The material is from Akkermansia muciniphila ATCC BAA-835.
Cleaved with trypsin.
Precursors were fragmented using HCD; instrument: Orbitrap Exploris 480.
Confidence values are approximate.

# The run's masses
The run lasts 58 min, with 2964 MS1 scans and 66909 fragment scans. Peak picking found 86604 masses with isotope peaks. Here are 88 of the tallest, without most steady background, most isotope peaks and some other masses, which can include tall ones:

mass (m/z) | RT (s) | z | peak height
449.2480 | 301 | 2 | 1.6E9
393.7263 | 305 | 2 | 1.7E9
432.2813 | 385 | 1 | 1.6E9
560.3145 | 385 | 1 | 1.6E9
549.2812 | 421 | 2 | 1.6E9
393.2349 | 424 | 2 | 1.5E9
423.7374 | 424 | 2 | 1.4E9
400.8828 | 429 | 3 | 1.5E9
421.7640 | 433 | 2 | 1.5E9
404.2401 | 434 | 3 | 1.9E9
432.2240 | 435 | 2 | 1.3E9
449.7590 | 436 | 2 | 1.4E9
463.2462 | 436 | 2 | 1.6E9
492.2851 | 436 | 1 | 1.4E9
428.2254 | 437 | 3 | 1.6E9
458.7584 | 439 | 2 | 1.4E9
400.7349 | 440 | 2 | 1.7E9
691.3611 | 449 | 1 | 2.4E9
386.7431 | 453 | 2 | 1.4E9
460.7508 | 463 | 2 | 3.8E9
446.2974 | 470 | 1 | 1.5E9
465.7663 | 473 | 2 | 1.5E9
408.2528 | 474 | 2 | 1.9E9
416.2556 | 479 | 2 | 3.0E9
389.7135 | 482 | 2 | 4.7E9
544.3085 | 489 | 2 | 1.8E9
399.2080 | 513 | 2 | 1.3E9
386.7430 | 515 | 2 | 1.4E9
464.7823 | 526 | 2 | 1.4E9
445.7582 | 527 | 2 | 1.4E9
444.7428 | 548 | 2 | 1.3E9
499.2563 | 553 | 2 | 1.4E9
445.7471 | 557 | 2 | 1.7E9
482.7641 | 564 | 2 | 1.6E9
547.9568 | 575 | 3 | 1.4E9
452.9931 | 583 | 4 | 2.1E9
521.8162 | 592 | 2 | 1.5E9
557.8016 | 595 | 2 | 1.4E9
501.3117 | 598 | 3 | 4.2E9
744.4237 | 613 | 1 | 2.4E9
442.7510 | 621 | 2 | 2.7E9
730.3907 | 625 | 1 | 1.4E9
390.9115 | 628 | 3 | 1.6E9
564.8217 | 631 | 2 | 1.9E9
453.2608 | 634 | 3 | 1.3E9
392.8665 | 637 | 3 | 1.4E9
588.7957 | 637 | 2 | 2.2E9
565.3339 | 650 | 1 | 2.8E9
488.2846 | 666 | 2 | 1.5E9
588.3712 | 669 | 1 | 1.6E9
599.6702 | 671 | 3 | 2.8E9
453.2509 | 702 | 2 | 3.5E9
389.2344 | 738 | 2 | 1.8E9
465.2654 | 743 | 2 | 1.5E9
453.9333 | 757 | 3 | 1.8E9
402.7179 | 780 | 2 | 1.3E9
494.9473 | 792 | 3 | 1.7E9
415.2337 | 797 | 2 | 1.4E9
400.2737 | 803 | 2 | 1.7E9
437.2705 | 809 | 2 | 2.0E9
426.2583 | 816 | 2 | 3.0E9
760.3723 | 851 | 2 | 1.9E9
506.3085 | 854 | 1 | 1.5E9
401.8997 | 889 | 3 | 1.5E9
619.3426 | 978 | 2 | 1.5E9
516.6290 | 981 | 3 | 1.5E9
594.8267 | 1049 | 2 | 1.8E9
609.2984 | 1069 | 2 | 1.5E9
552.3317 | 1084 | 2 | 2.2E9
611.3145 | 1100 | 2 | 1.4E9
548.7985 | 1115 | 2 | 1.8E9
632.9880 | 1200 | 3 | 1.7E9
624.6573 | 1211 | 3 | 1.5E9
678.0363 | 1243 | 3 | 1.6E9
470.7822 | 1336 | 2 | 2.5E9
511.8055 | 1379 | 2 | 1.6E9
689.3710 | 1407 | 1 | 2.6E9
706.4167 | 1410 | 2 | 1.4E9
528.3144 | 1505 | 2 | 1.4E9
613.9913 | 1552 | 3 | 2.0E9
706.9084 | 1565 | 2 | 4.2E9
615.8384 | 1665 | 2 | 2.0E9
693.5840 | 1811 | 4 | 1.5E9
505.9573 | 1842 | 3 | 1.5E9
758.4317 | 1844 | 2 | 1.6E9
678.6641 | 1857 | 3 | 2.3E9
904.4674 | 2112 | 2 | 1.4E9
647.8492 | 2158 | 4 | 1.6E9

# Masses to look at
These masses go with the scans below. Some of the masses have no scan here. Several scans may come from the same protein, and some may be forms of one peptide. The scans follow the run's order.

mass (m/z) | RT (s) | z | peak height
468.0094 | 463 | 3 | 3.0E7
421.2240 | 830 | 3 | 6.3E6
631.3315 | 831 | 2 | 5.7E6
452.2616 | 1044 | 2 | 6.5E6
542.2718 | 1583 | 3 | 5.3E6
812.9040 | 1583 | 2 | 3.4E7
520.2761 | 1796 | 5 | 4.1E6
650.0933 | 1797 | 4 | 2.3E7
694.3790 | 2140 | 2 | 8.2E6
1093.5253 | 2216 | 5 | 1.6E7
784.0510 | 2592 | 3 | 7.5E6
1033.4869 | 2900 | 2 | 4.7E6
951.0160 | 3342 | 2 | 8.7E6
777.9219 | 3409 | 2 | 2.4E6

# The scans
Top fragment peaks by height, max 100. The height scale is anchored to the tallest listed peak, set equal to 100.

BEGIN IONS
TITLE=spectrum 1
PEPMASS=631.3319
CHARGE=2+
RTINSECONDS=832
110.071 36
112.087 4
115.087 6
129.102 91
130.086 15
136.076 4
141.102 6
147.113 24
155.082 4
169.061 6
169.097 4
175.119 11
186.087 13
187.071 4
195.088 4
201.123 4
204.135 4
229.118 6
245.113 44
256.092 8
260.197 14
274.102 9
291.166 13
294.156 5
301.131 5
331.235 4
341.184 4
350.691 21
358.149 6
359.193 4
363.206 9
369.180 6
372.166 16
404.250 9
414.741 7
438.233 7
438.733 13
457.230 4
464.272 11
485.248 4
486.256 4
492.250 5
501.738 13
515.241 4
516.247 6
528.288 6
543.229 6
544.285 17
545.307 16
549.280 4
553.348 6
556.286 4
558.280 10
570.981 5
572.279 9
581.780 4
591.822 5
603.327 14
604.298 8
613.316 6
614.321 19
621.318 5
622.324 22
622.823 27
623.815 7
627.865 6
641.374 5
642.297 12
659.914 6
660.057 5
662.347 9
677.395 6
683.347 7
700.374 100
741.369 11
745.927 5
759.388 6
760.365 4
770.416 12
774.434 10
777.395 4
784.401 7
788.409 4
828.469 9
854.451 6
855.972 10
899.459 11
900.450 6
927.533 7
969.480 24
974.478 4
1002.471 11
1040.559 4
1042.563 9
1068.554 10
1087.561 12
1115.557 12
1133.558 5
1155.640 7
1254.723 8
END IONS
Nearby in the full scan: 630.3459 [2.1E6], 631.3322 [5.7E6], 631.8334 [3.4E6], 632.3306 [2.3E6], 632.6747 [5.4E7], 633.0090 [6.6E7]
First choice: GDRAKLEECLK
Confidence: confident, 99%
Source protein: Tetratricopeptide repeat protein (Amuc_0965, B2UQR2)
Annotation:
mz,ion
129.10,y1-H2O
622.82,prec-NH3++
147.11,y1
622.32,prec-H2O++
545.31,y9++
130.09,y1-NH3
260.20,y2
501.74,b9++
770.42,b7
1115.56,b10
1087.56,a10
1002.47,b9
899.46,b8
558.28,b10++
363.21,y3
528.29,b5
492.25,y4
641.37,b6
974.48,a9
549.28,b10-H2O++
112.09,imm R-NH3

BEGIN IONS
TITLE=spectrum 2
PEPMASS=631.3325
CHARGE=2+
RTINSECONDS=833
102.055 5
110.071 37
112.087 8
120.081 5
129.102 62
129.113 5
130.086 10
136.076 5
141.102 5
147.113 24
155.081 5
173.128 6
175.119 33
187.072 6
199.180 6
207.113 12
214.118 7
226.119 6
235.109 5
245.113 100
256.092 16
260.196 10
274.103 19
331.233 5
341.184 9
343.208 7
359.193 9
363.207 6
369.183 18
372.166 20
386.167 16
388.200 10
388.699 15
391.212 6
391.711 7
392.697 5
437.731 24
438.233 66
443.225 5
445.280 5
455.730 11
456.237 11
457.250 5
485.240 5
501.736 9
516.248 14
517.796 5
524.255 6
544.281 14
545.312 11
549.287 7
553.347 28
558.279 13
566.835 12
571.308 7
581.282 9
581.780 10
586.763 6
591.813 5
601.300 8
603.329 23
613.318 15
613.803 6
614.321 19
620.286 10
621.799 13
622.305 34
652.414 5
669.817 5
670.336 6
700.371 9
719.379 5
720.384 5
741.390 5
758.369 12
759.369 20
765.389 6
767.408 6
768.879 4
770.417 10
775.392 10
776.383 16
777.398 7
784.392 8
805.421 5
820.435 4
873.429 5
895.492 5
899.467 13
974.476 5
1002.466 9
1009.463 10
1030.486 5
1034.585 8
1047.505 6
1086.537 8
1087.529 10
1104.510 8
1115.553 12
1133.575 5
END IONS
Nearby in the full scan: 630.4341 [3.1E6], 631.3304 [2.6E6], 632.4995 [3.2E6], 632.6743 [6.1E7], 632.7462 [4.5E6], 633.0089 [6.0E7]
Same precursor as scan 1 and at about the same time. Recurring here: scan 1's b9, b9++, b10, b10++, y1, y2, y3 and y9++.
First choice: GDRAKLEECLK
Confidence: probable, 90%
Source protein: Tetratricopeptide repeat protein (Amuc_0965, B2UQR2)
Annotation:
mz,ion
129.10,y1-H2O
147.11,y1
558.28,b10++
899.47,b8
1115.55,b10
545.31,y9++
770.42,b7
260.20,y2
130.09,y1-NH3
1002.47,b9
501.74,b9++
112.09,imm R-NH3
363.21,y3
974.48,a9
102.06,imm E
129.11,imm R

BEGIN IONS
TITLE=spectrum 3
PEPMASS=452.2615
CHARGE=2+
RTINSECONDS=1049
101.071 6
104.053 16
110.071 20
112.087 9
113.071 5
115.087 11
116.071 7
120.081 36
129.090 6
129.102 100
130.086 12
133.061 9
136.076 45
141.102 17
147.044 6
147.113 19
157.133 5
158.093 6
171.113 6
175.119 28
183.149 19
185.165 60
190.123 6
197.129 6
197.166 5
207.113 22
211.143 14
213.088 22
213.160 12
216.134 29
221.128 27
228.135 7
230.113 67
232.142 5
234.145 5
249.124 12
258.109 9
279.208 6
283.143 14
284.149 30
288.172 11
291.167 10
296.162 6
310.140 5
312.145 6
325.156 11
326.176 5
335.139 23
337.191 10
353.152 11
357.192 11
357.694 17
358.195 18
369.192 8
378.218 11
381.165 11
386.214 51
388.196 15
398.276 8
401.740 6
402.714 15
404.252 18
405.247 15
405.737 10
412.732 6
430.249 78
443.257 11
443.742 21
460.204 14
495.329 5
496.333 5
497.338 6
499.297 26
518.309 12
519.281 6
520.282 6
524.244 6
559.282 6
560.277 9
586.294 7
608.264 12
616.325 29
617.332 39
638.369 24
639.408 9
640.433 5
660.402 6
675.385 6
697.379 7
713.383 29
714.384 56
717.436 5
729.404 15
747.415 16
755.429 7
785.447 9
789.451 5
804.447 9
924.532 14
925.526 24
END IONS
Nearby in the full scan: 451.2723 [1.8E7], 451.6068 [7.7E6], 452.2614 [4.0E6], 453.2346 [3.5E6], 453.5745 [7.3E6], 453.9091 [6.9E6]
First choice: TFRIPGGR
Confidence: probable, 85%
Source protein: Amino acid permease-associated region (Amuc_0037, B2UL95)
Annotation:
mz,ion
386.21,y4
120.08,imm F
175.12,y1
221.13,a2
499.30,y5
638.37,y6-NH3
443.74,prec-NH3++
388.20,b3-NH3
729.40,b7
518.31,b4
249.12,b2
443.26,prec-H2O++
785.45,y7-NH3
112.09,imm R-NH3
369.19,y4-NH3
401.74,y7++
158.09,y1-NH3
232.14,y2
Apparently also in the isolation window: LVSKPLPPDLGSK, 3+, precursor 450.94. Ions: y1 147.11, b2 213.16, y2 234.15, y3 291.17, y4 404.25, y5 519.28, y7 713.38

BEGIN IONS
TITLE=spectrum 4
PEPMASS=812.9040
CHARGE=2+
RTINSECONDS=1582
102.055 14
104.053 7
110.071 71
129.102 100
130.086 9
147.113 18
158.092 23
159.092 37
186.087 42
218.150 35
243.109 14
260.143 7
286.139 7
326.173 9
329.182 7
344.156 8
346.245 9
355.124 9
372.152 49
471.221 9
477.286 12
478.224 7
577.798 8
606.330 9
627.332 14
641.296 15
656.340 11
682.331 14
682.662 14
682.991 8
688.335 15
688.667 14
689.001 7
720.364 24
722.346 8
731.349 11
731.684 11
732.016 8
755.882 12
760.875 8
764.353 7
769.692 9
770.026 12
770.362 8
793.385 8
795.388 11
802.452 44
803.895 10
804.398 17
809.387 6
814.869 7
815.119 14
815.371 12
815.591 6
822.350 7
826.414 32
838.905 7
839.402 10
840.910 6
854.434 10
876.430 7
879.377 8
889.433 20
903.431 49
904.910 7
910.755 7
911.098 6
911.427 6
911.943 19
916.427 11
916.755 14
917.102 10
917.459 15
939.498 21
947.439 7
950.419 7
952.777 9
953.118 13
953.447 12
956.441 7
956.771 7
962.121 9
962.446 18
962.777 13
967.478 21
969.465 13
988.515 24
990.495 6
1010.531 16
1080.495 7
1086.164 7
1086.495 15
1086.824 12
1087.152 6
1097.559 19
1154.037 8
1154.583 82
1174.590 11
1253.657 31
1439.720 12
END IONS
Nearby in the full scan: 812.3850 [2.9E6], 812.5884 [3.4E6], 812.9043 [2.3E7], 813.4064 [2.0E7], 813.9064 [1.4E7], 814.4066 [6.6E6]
First choice: NAGEVGSALGKYMEAK
Confidence: confident, 99%
Source protein: Tetratricopeptide repeat protein (Amuc_0965, B2UQR2)
Annotation:
mz,ion
129.10,y1-H2O
1154.58,y11
372.15,b4
186.09,b2
218.15,y2
826.41,y7
1253.66,y12
720.36,y14++
158.09,a2
967.48,b11-NH3
939.50,y8
1097.56,y10
147.11,y1
804.40,prec-NH3++
1010.53,y9
641.30,y5
627.33,y12++
102.06,imm E
243.11,b3
755.88,y15++
1439.72,y14
803.90,prec-H2O++
130.09,y1-NH3
355.12,b4-NH3
471.22,b5
344.16,a4
577.80,y11++
329.18,y3-H2O
286.14,int(GEV)
104.05,imm M
809.39,y7-NH3

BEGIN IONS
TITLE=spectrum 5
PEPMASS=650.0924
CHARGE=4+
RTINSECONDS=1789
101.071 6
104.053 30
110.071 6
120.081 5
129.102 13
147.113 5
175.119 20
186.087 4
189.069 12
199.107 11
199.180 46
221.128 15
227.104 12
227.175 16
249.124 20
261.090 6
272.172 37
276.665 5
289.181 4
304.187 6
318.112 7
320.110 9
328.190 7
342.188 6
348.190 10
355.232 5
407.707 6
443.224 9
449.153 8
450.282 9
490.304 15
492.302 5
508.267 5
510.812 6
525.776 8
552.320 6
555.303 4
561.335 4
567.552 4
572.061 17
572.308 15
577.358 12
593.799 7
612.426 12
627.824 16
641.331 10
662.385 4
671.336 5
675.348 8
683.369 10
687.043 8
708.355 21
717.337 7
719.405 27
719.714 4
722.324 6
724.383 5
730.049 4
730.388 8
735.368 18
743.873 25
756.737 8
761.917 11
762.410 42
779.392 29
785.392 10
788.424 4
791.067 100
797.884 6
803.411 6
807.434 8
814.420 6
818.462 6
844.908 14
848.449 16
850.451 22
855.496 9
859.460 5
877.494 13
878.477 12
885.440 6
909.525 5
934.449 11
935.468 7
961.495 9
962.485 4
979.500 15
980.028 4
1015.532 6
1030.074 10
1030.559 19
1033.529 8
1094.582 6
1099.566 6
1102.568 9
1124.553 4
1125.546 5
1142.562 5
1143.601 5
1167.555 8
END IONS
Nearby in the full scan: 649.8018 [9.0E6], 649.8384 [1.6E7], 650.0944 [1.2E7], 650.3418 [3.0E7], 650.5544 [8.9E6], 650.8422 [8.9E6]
First choice: LLPLRNAMMAAGQQSHALEDFKR
Confidence: confident, 99%
Source protein: Tetratricopeptide repeat protein (Amuc_0965, B2UQR2)
Annotation:
mz,ion
791.07,y21+++
199.18,a2
104.05,imm M
779.39,y14++
743.87,y13++
708.36,y12++
175.12,y1
735.37,y13-NH3++
227.18,b2
844.91,y15++
878.48,y7
683.37,int(PLRNAM)
1102.57,y9
450.28,y3
807.43,y6
110.07,imm H
101.07,imm Q
1094.58,b10-NH3
1015.53,y8
342.19,int(RNA)
120.08,imm F
508.27,y8++
671.34,y11-NH3++
909.53,b8
Apparently also in the isolation window: MGMEMGTAPFVK, 2+, precursor 649.80. Ions: y1 147.11, b2 189.07, b3 320.11, b4 449.15, y4 490.30, y6 662.39, y7 719.41, y8 850.45, y11 1167.56

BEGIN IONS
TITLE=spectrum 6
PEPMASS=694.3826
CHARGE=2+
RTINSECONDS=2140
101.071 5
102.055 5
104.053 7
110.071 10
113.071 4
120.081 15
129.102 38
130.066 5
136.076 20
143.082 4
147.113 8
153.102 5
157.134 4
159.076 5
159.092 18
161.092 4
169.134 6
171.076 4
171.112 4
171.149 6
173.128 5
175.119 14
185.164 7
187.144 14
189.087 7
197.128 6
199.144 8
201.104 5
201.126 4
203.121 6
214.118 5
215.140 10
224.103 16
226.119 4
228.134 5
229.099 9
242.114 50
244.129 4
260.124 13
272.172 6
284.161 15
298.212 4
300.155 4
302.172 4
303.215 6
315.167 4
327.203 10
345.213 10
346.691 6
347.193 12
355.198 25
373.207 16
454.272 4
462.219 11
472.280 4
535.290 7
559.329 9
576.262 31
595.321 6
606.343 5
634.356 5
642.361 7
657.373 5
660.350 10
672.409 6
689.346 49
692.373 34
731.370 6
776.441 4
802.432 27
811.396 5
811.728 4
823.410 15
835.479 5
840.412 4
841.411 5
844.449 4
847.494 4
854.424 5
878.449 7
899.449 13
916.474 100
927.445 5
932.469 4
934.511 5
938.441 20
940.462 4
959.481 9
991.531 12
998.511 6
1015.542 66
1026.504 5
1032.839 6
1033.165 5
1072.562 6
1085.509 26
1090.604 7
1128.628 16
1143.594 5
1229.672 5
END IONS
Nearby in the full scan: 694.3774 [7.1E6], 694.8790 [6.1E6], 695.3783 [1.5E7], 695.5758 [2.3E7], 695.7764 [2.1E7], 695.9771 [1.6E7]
First choice: ASTLVNLLNDAEK
Confidence: probable, 90%
Source protein: Tetratricopeptide repeat protein (Amuc_0965, B2UQR2)
Annotation:
mz,ion
916.47,y8
1015.54,y9
242.11,b3-H2O
689.35,y6
129.10,y1-H2O
576.26,y5
802.43,y7
355.20,b4-H2O
373.21,b4
1128.63,y10
284.16,int(STL-H2O)
187.14,int(TL-CO)
260.12,b3
899.45,y8-NH3
347.19,y3
462.22,y4
327.20,int(LVN)
345.21,a4
215.14,int(TL)
147.11,y1
189.09,int(ST)
197.13,int(TL-H2O)
998.51,y9-NH3
228.13,int(NL)
1229.67,y11
102.06,imm E
214.12,int(VN)
159.08,b2
302.17,int(STL)
472.28,b5
171.08,int(ST-H2O)
161.09,int(ST-CO)

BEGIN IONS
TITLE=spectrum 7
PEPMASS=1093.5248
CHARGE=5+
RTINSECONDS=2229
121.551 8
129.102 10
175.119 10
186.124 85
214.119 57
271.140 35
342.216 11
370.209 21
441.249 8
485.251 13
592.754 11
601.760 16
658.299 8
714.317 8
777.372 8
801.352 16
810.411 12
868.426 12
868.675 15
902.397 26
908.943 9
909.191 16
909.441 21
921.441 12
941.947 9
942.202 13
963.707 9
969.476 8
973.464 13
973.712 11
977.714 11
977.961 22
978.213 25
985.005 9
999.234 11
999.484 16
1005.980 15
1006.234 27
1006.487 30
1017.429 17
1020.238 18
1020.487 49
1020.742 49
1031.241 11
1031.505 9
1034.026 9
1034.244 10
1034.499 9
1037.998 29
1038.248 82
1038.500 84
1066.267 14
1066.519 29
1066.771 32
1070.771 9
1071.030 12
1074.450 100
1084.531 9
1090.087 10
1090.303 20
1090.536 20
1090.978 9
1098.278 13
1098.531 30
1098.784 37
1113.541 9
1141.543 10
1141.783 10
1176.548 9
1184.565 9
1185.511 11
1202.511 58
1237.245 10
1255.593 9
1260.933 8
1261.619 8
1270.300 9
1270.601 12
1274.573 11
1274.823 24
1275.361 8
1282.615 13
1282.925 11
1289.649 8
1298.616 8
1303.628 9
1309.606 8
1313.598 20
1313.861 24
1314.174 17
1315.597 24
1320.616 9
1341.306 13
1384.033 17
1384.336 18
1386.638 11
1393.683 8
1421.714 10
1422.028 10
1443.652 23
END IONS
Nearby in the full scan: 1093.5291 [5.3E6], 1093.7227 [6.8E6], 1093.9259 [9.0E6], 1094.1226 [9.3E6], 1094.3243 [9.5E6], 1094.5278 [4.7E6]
First choice: unassigned

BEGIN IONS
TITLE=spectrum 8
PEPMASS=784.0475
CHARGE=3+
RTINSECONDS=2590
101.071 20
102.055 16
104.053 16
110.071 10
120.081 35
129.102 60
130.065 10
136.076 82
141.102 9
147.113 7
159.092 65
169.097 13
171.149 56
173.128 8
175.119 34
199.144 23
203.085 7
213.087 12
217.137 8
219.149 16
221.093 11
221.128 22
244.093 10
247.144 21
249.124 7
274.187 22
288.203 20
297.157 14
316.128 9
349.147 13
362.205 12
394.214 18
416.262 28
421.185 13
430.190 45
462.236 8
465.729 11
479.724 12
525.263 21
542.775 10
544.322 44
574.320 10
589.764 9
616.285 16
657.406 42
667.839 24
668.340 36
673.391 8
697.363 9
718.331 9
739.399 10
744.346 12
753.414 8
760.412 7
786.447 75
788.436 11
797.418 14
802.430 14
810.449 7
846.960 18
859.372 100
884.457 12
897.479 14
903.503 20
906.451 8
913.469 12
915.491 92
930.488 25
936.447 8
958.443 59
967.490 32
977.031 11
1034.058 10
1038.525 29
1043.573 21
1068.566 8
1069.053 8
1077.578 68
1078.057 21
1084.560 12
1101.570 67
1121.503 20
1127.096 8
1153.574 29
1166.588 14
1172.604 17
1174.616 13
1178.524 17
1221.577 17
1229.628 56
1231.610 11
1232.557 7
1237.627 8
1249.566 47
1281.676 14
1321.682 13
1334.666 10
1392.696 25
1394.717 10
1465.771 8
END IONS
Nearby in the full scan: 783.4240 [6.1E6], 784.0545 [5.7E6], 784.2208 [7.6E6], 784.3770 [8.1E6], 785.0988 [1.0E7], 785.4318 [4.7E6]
First choice: QREAMQDVYGAWEELQQLR
Confidence: confident, 99%
Source protein: Tetratricopeptide repeat protein (Amuc_0965, B2UQR2)
Annotation:
mz,ion
859.37,b7
915.49,y7
136.08,imm Y
786.45,y6
1101.57,y8
159.09,imm W
958.44,b8
1229.63,y10
1249.57,b11
430.19,b7++
544.32,y4
657.41,y5
175.12,y1
416.26,y3
1392.70,y11
1121.50,b9
288.20,y2
101.07,a1
1178.52,b10
1172.60,y9
1221.58,a11
102.06,imm E
616.29,b5
104.05,imm M
897.48,y7-H2O
421.19,b7-H2O++
744.35,b6
479.72,b8++
221.09,int(YG)
542.78,y8-NH3++
244.09,int(QD)
589.76,b10++
316.13,int(WE)
718.33,b12++
203.09,int(AM)
Apparently also in the isolation window: VVSNFIVQALKGEDITIYGTGK, 3+, precursor 784.76. Ions: y1 147.11, b2 199.14, y4 362.21, y5 525.26, y7 739.40, y11 1153.57, y12 1281.68

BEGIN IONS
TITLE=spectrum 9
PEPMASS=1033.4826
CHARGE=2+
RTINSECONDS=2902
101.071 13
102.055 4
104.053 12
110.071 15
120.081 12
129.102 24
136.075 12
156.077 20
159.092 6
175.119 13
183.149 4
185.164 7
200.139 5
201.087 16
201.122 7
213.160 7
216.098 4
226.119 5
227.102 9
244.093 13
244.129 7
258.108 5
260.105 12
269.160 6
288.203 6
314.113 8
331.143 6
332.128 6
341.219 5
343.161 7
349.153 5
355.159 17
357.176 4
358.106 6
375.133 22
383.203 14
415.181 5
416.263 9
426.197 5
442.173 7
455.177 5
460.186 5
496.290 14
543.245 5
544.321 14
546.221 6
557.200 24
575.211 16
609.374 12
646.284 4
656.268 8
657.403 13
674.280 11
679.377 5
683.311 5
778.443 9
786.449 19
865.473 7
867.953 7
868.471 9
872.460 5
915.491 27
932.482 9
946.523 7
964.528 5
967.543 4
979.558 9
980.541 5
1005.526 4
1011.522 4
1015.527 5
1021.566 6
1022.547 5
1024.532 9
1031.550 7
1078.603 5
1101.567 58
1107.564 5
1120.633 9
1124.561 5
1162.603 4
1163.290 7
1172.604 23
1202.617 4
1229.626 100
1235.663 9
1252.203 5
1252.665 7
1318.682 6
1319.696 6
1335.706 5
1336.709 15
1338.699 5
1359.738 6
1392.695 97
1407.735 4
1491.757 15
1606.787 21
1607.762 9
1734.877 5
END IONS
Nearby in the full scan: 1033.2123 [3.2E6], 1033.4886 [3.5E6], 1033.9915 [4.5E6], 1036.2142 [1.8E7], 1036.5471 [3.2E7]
Relative to scan 8, this peptide measures about 284.17 Da lighter. The peaks in common include that scan's y4, y5, y6, y7, y8, y9, y10 and y11. Shifted by that mass: scan 8's b6 to 460.19 (b4 here), b7 to 575.21 (b5 here), b8 to 674.28 (b6 here).
First choice: EAMQDVYGAWEELQQLR
Confidence: confident, 99%
Source protein: Tetratricopeptide repeat protein (Amuc_0965, B2UQR2)
Annotation:
mz,ion
1229.63,y10
1392.70,y11
1101.57,y8
915.49,y7
557.20,b5-H2O
1172.60,y9
375.13,int(MQD)
1606.79,y13
786.45,y6
575.21,b5
201.09,b2
1491.76,y12
544.32,y4
101.07,imm Q
244.09,int(QD)
175.12,y1
657.40,y5
104.05,imm M
260.11,int(MQ)
136.08,imm Y
674.28,b6
416.26,y3
656.27,b6-H2O
314.11,b3-H2O
343.16,int(QDV)
442.17,b4-H2O
159.09,imm W
331.14,int(AMQ)
288.20,y2
332.13,b3
460.19,b4
646.28,a6
216.10,int(QD-CO)
102.06,a1
Apparently also in the isolation window: VILTDHVSVGVDTPEQAEQVEQILLNIH, 3+, precursor 1032.88. Ions: y1 156.08, b2 213.16, y2 269.16, y3 383.20, y4 496.29, y5 609.37, b6 679.38, b7 778.44, b8 865.47, y8 979.56, b10 1021.57, b11 1120.63, b12 1235.66, b13 1336.71

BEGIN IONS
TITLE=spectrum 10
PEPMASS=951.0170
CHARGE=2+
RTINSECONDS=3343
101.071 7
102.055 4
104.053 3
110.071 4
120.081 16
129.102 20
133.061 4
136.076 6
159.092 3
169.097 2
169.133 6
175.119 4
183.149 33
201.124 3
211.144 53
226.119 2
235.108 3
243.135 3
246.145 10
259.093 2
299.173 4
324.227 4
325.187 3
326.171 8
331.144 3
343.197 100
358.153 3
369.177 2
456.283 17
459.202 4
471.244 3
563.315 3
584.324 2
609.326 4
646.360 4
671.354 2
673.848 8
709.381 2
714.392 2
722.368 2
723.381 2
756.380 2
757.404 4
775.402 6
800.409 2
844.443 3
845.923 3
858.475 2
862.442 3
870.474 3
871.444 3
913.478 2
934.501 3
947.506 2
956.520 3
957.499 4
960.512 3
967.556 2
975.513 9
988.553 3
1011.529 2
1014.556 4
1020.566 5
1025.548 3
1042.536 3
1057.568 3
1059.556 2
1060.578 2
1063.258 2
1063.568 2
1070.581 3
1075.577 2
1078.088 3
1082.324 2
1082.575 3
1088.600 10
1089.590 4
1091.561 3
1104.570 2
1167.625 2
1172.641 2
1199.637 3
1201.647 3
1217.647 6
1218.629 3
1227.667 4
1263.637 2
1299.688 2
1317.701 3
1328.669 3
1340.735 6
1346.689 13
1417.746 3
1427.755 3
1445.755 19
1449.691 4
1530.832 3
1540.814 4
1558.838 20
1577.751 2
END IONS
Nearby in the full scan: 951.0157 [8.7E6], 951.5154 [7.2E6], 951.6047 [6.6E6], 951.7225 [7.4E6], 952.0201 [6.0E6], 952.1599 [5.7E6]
First choice: FAKEGIESLLEEVLPLN
Confidence: confident, 99%
Source protein: Tetratricopeptide repeat protein (Amuc_0965, B2UQR2)
Annotation:
mz,ion
343.20,y3
211.14,int(LP)
183.15,int(LP-CO)
1558.84,b14
1445.76,b13
456.28,y4
120.08,imm F
1346.69,b12
246.15,y2
1088.60,b10
975.51,b9
326.17,y3-NH3
673.85,b12++
1217.65,b11
775.40,b7
646.36,b6
102.06,imm E
133.06,y1
324.23,int(LPL)
609.33,b11++
957.50,b9-H2O
1540.81,b14-H2O
1070.58,b10-H2O
1427.76,b13-H2O
1199.64,b11-H2O
471.24,int(LEEV)
243.14,int(IE)
1328.67,b12-H2O
201.12,int(SL)
325.19,y3-H2O
723.38,b13++
259.09,int(EE)

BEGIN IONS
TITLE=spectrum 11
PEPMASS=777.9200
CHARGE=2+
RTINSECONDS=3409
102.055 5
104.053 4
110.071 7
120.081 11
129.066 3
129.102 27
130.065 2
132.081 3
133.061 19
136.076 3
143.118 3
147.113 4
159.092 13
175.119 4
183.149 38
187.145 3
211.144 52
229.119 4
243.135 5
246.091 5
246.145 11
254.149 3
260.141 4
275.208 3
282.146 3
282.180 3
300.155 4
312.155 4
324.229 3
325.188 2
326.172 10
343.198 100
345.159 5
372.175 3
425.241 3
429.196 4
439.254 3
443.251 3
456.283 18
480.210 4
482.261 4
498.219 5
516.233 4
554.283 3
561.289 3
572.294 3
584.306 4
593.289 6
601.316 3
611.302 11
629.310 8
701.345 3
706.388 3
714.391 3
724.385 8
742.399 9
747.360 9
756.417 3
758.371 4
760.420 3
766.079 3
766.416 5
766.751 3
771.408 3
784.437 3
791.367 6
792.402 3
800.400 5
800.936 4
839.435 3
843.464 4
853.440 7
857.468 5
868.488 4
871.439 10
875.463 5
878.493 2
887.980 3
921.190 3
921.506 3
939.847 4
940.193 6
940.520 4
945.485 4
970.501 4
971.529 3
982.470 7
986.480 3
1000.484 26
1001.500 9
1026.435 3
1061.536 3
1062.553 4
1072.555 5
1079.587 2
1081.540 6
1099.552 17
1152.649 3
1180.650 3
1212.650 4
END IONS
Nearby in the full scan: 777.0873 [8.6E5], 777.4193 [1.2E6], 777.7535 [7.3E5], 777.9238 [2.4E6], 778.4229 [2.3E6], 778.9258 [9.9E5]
Compared with scan 10, the neutral mass is about 346.19 Da lighter. Recurring here: that scan's y1, y2, y3 and y4. Shifted by that mass: that scan's b7 to 429.20 (b4 here), b9 to 629.31 (b6 here), b10 to 742.40 (b7 here), b11 to 871.44 (b8 here), b12 to 1000.48 (b9 here).
First choice: EGIESLLEEVLPLN
Confidence: confident, 99%
Source protein: Tetratricopeptide repeat protein (Amuc_0965, B2UQR2)
Annotation:
mz,ion
343.20,y3
211.14,int(LP)
183.15,int(LP-CO)
1000.48,b9
133.06,y1
456.28,y4
1099.55,b10
246.15,y2
611.30,b6-H2O
871.44,b8
326.17,y3-NH3
742.40,b7
629.31,b6
724.39,b7-H2O
982.47,b9-H2O
1081.54,b10-H2O
102.06,a1
498.22,b5-H2O
243.14,int(IE)
229.12,y2-NH3
516.23,b5
429.20,b4
300.16,b3
601.32,a6
443.25,int(IESL)
372.18,int(LEE)
439.25,y4-NH3
282.15,b3-H2O
324.23,int(LPL)
325.19,y3-H2O

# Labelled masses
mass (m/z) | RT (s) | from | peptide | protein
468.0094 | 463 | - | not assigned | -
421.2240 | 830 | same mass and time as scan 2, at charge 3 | GDRAKLEECLK | Tetratricopeptide repeat protein (B2UQR2)
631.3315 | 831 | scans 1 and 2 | GDRAKLEECLK | Tetratricopeptide repeat protein (B2UQR2)
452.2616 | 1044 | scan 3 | TFRIPGGR | Amino acid permease-associated region (B2UL95)
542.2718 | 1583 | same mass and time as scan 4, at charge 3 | NAGEVGSALGKYMEAK | Tetratricopeptide repeat protein (B2UQR2)
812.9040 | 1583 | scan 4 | NAGEVGSALGKYMEAK | Tetratricopeptide repeat protein (B2UQR2)
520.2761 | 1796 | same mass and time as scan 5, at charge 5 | LLPLRNAMMAAGQQSHALEDFKR | Tetratricopeptide repeat protein (B2UQR2)
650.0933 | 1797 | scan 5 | LLPLRNAMMAAGQQSHALEDFKR | Tetratricopeptide repeat protein (B2UQR2)
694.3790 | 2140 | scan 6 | ASTLVNLLNDAEK | Tetratricopeptide repeat protein (B2UQR2)
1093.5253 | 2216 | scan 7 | not assigned | -
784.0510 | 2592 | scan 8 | QREAMQDVYGAWEELQQLR | Tetratricopeptide repeat protein (B2UQR2)
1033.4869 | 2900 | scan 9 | EAMQDVYGAWEELQQLR | Tetratricopeptide repeat protein (B2UQR2)
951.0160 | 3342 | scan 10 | FAKEGIESLLEEVLPLN | Tetratricopeptide repeat protein (B2UQR2)
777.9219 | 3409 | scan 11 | EGIESLLEEVLPLN | Tetratricopeptide repeat protein (B2UQR2)

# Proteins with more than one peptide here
- Scans 1, 2, 4, 5, 6, 8, 9, 10 and 11: 8 peptides of Tetratricopeptide repeat protein (Amuc_0965, B2UQR2). These scans cover residues 434-444, 456-478, 528-546, 570-582, 585-600 and 608-624 of its 624 residues.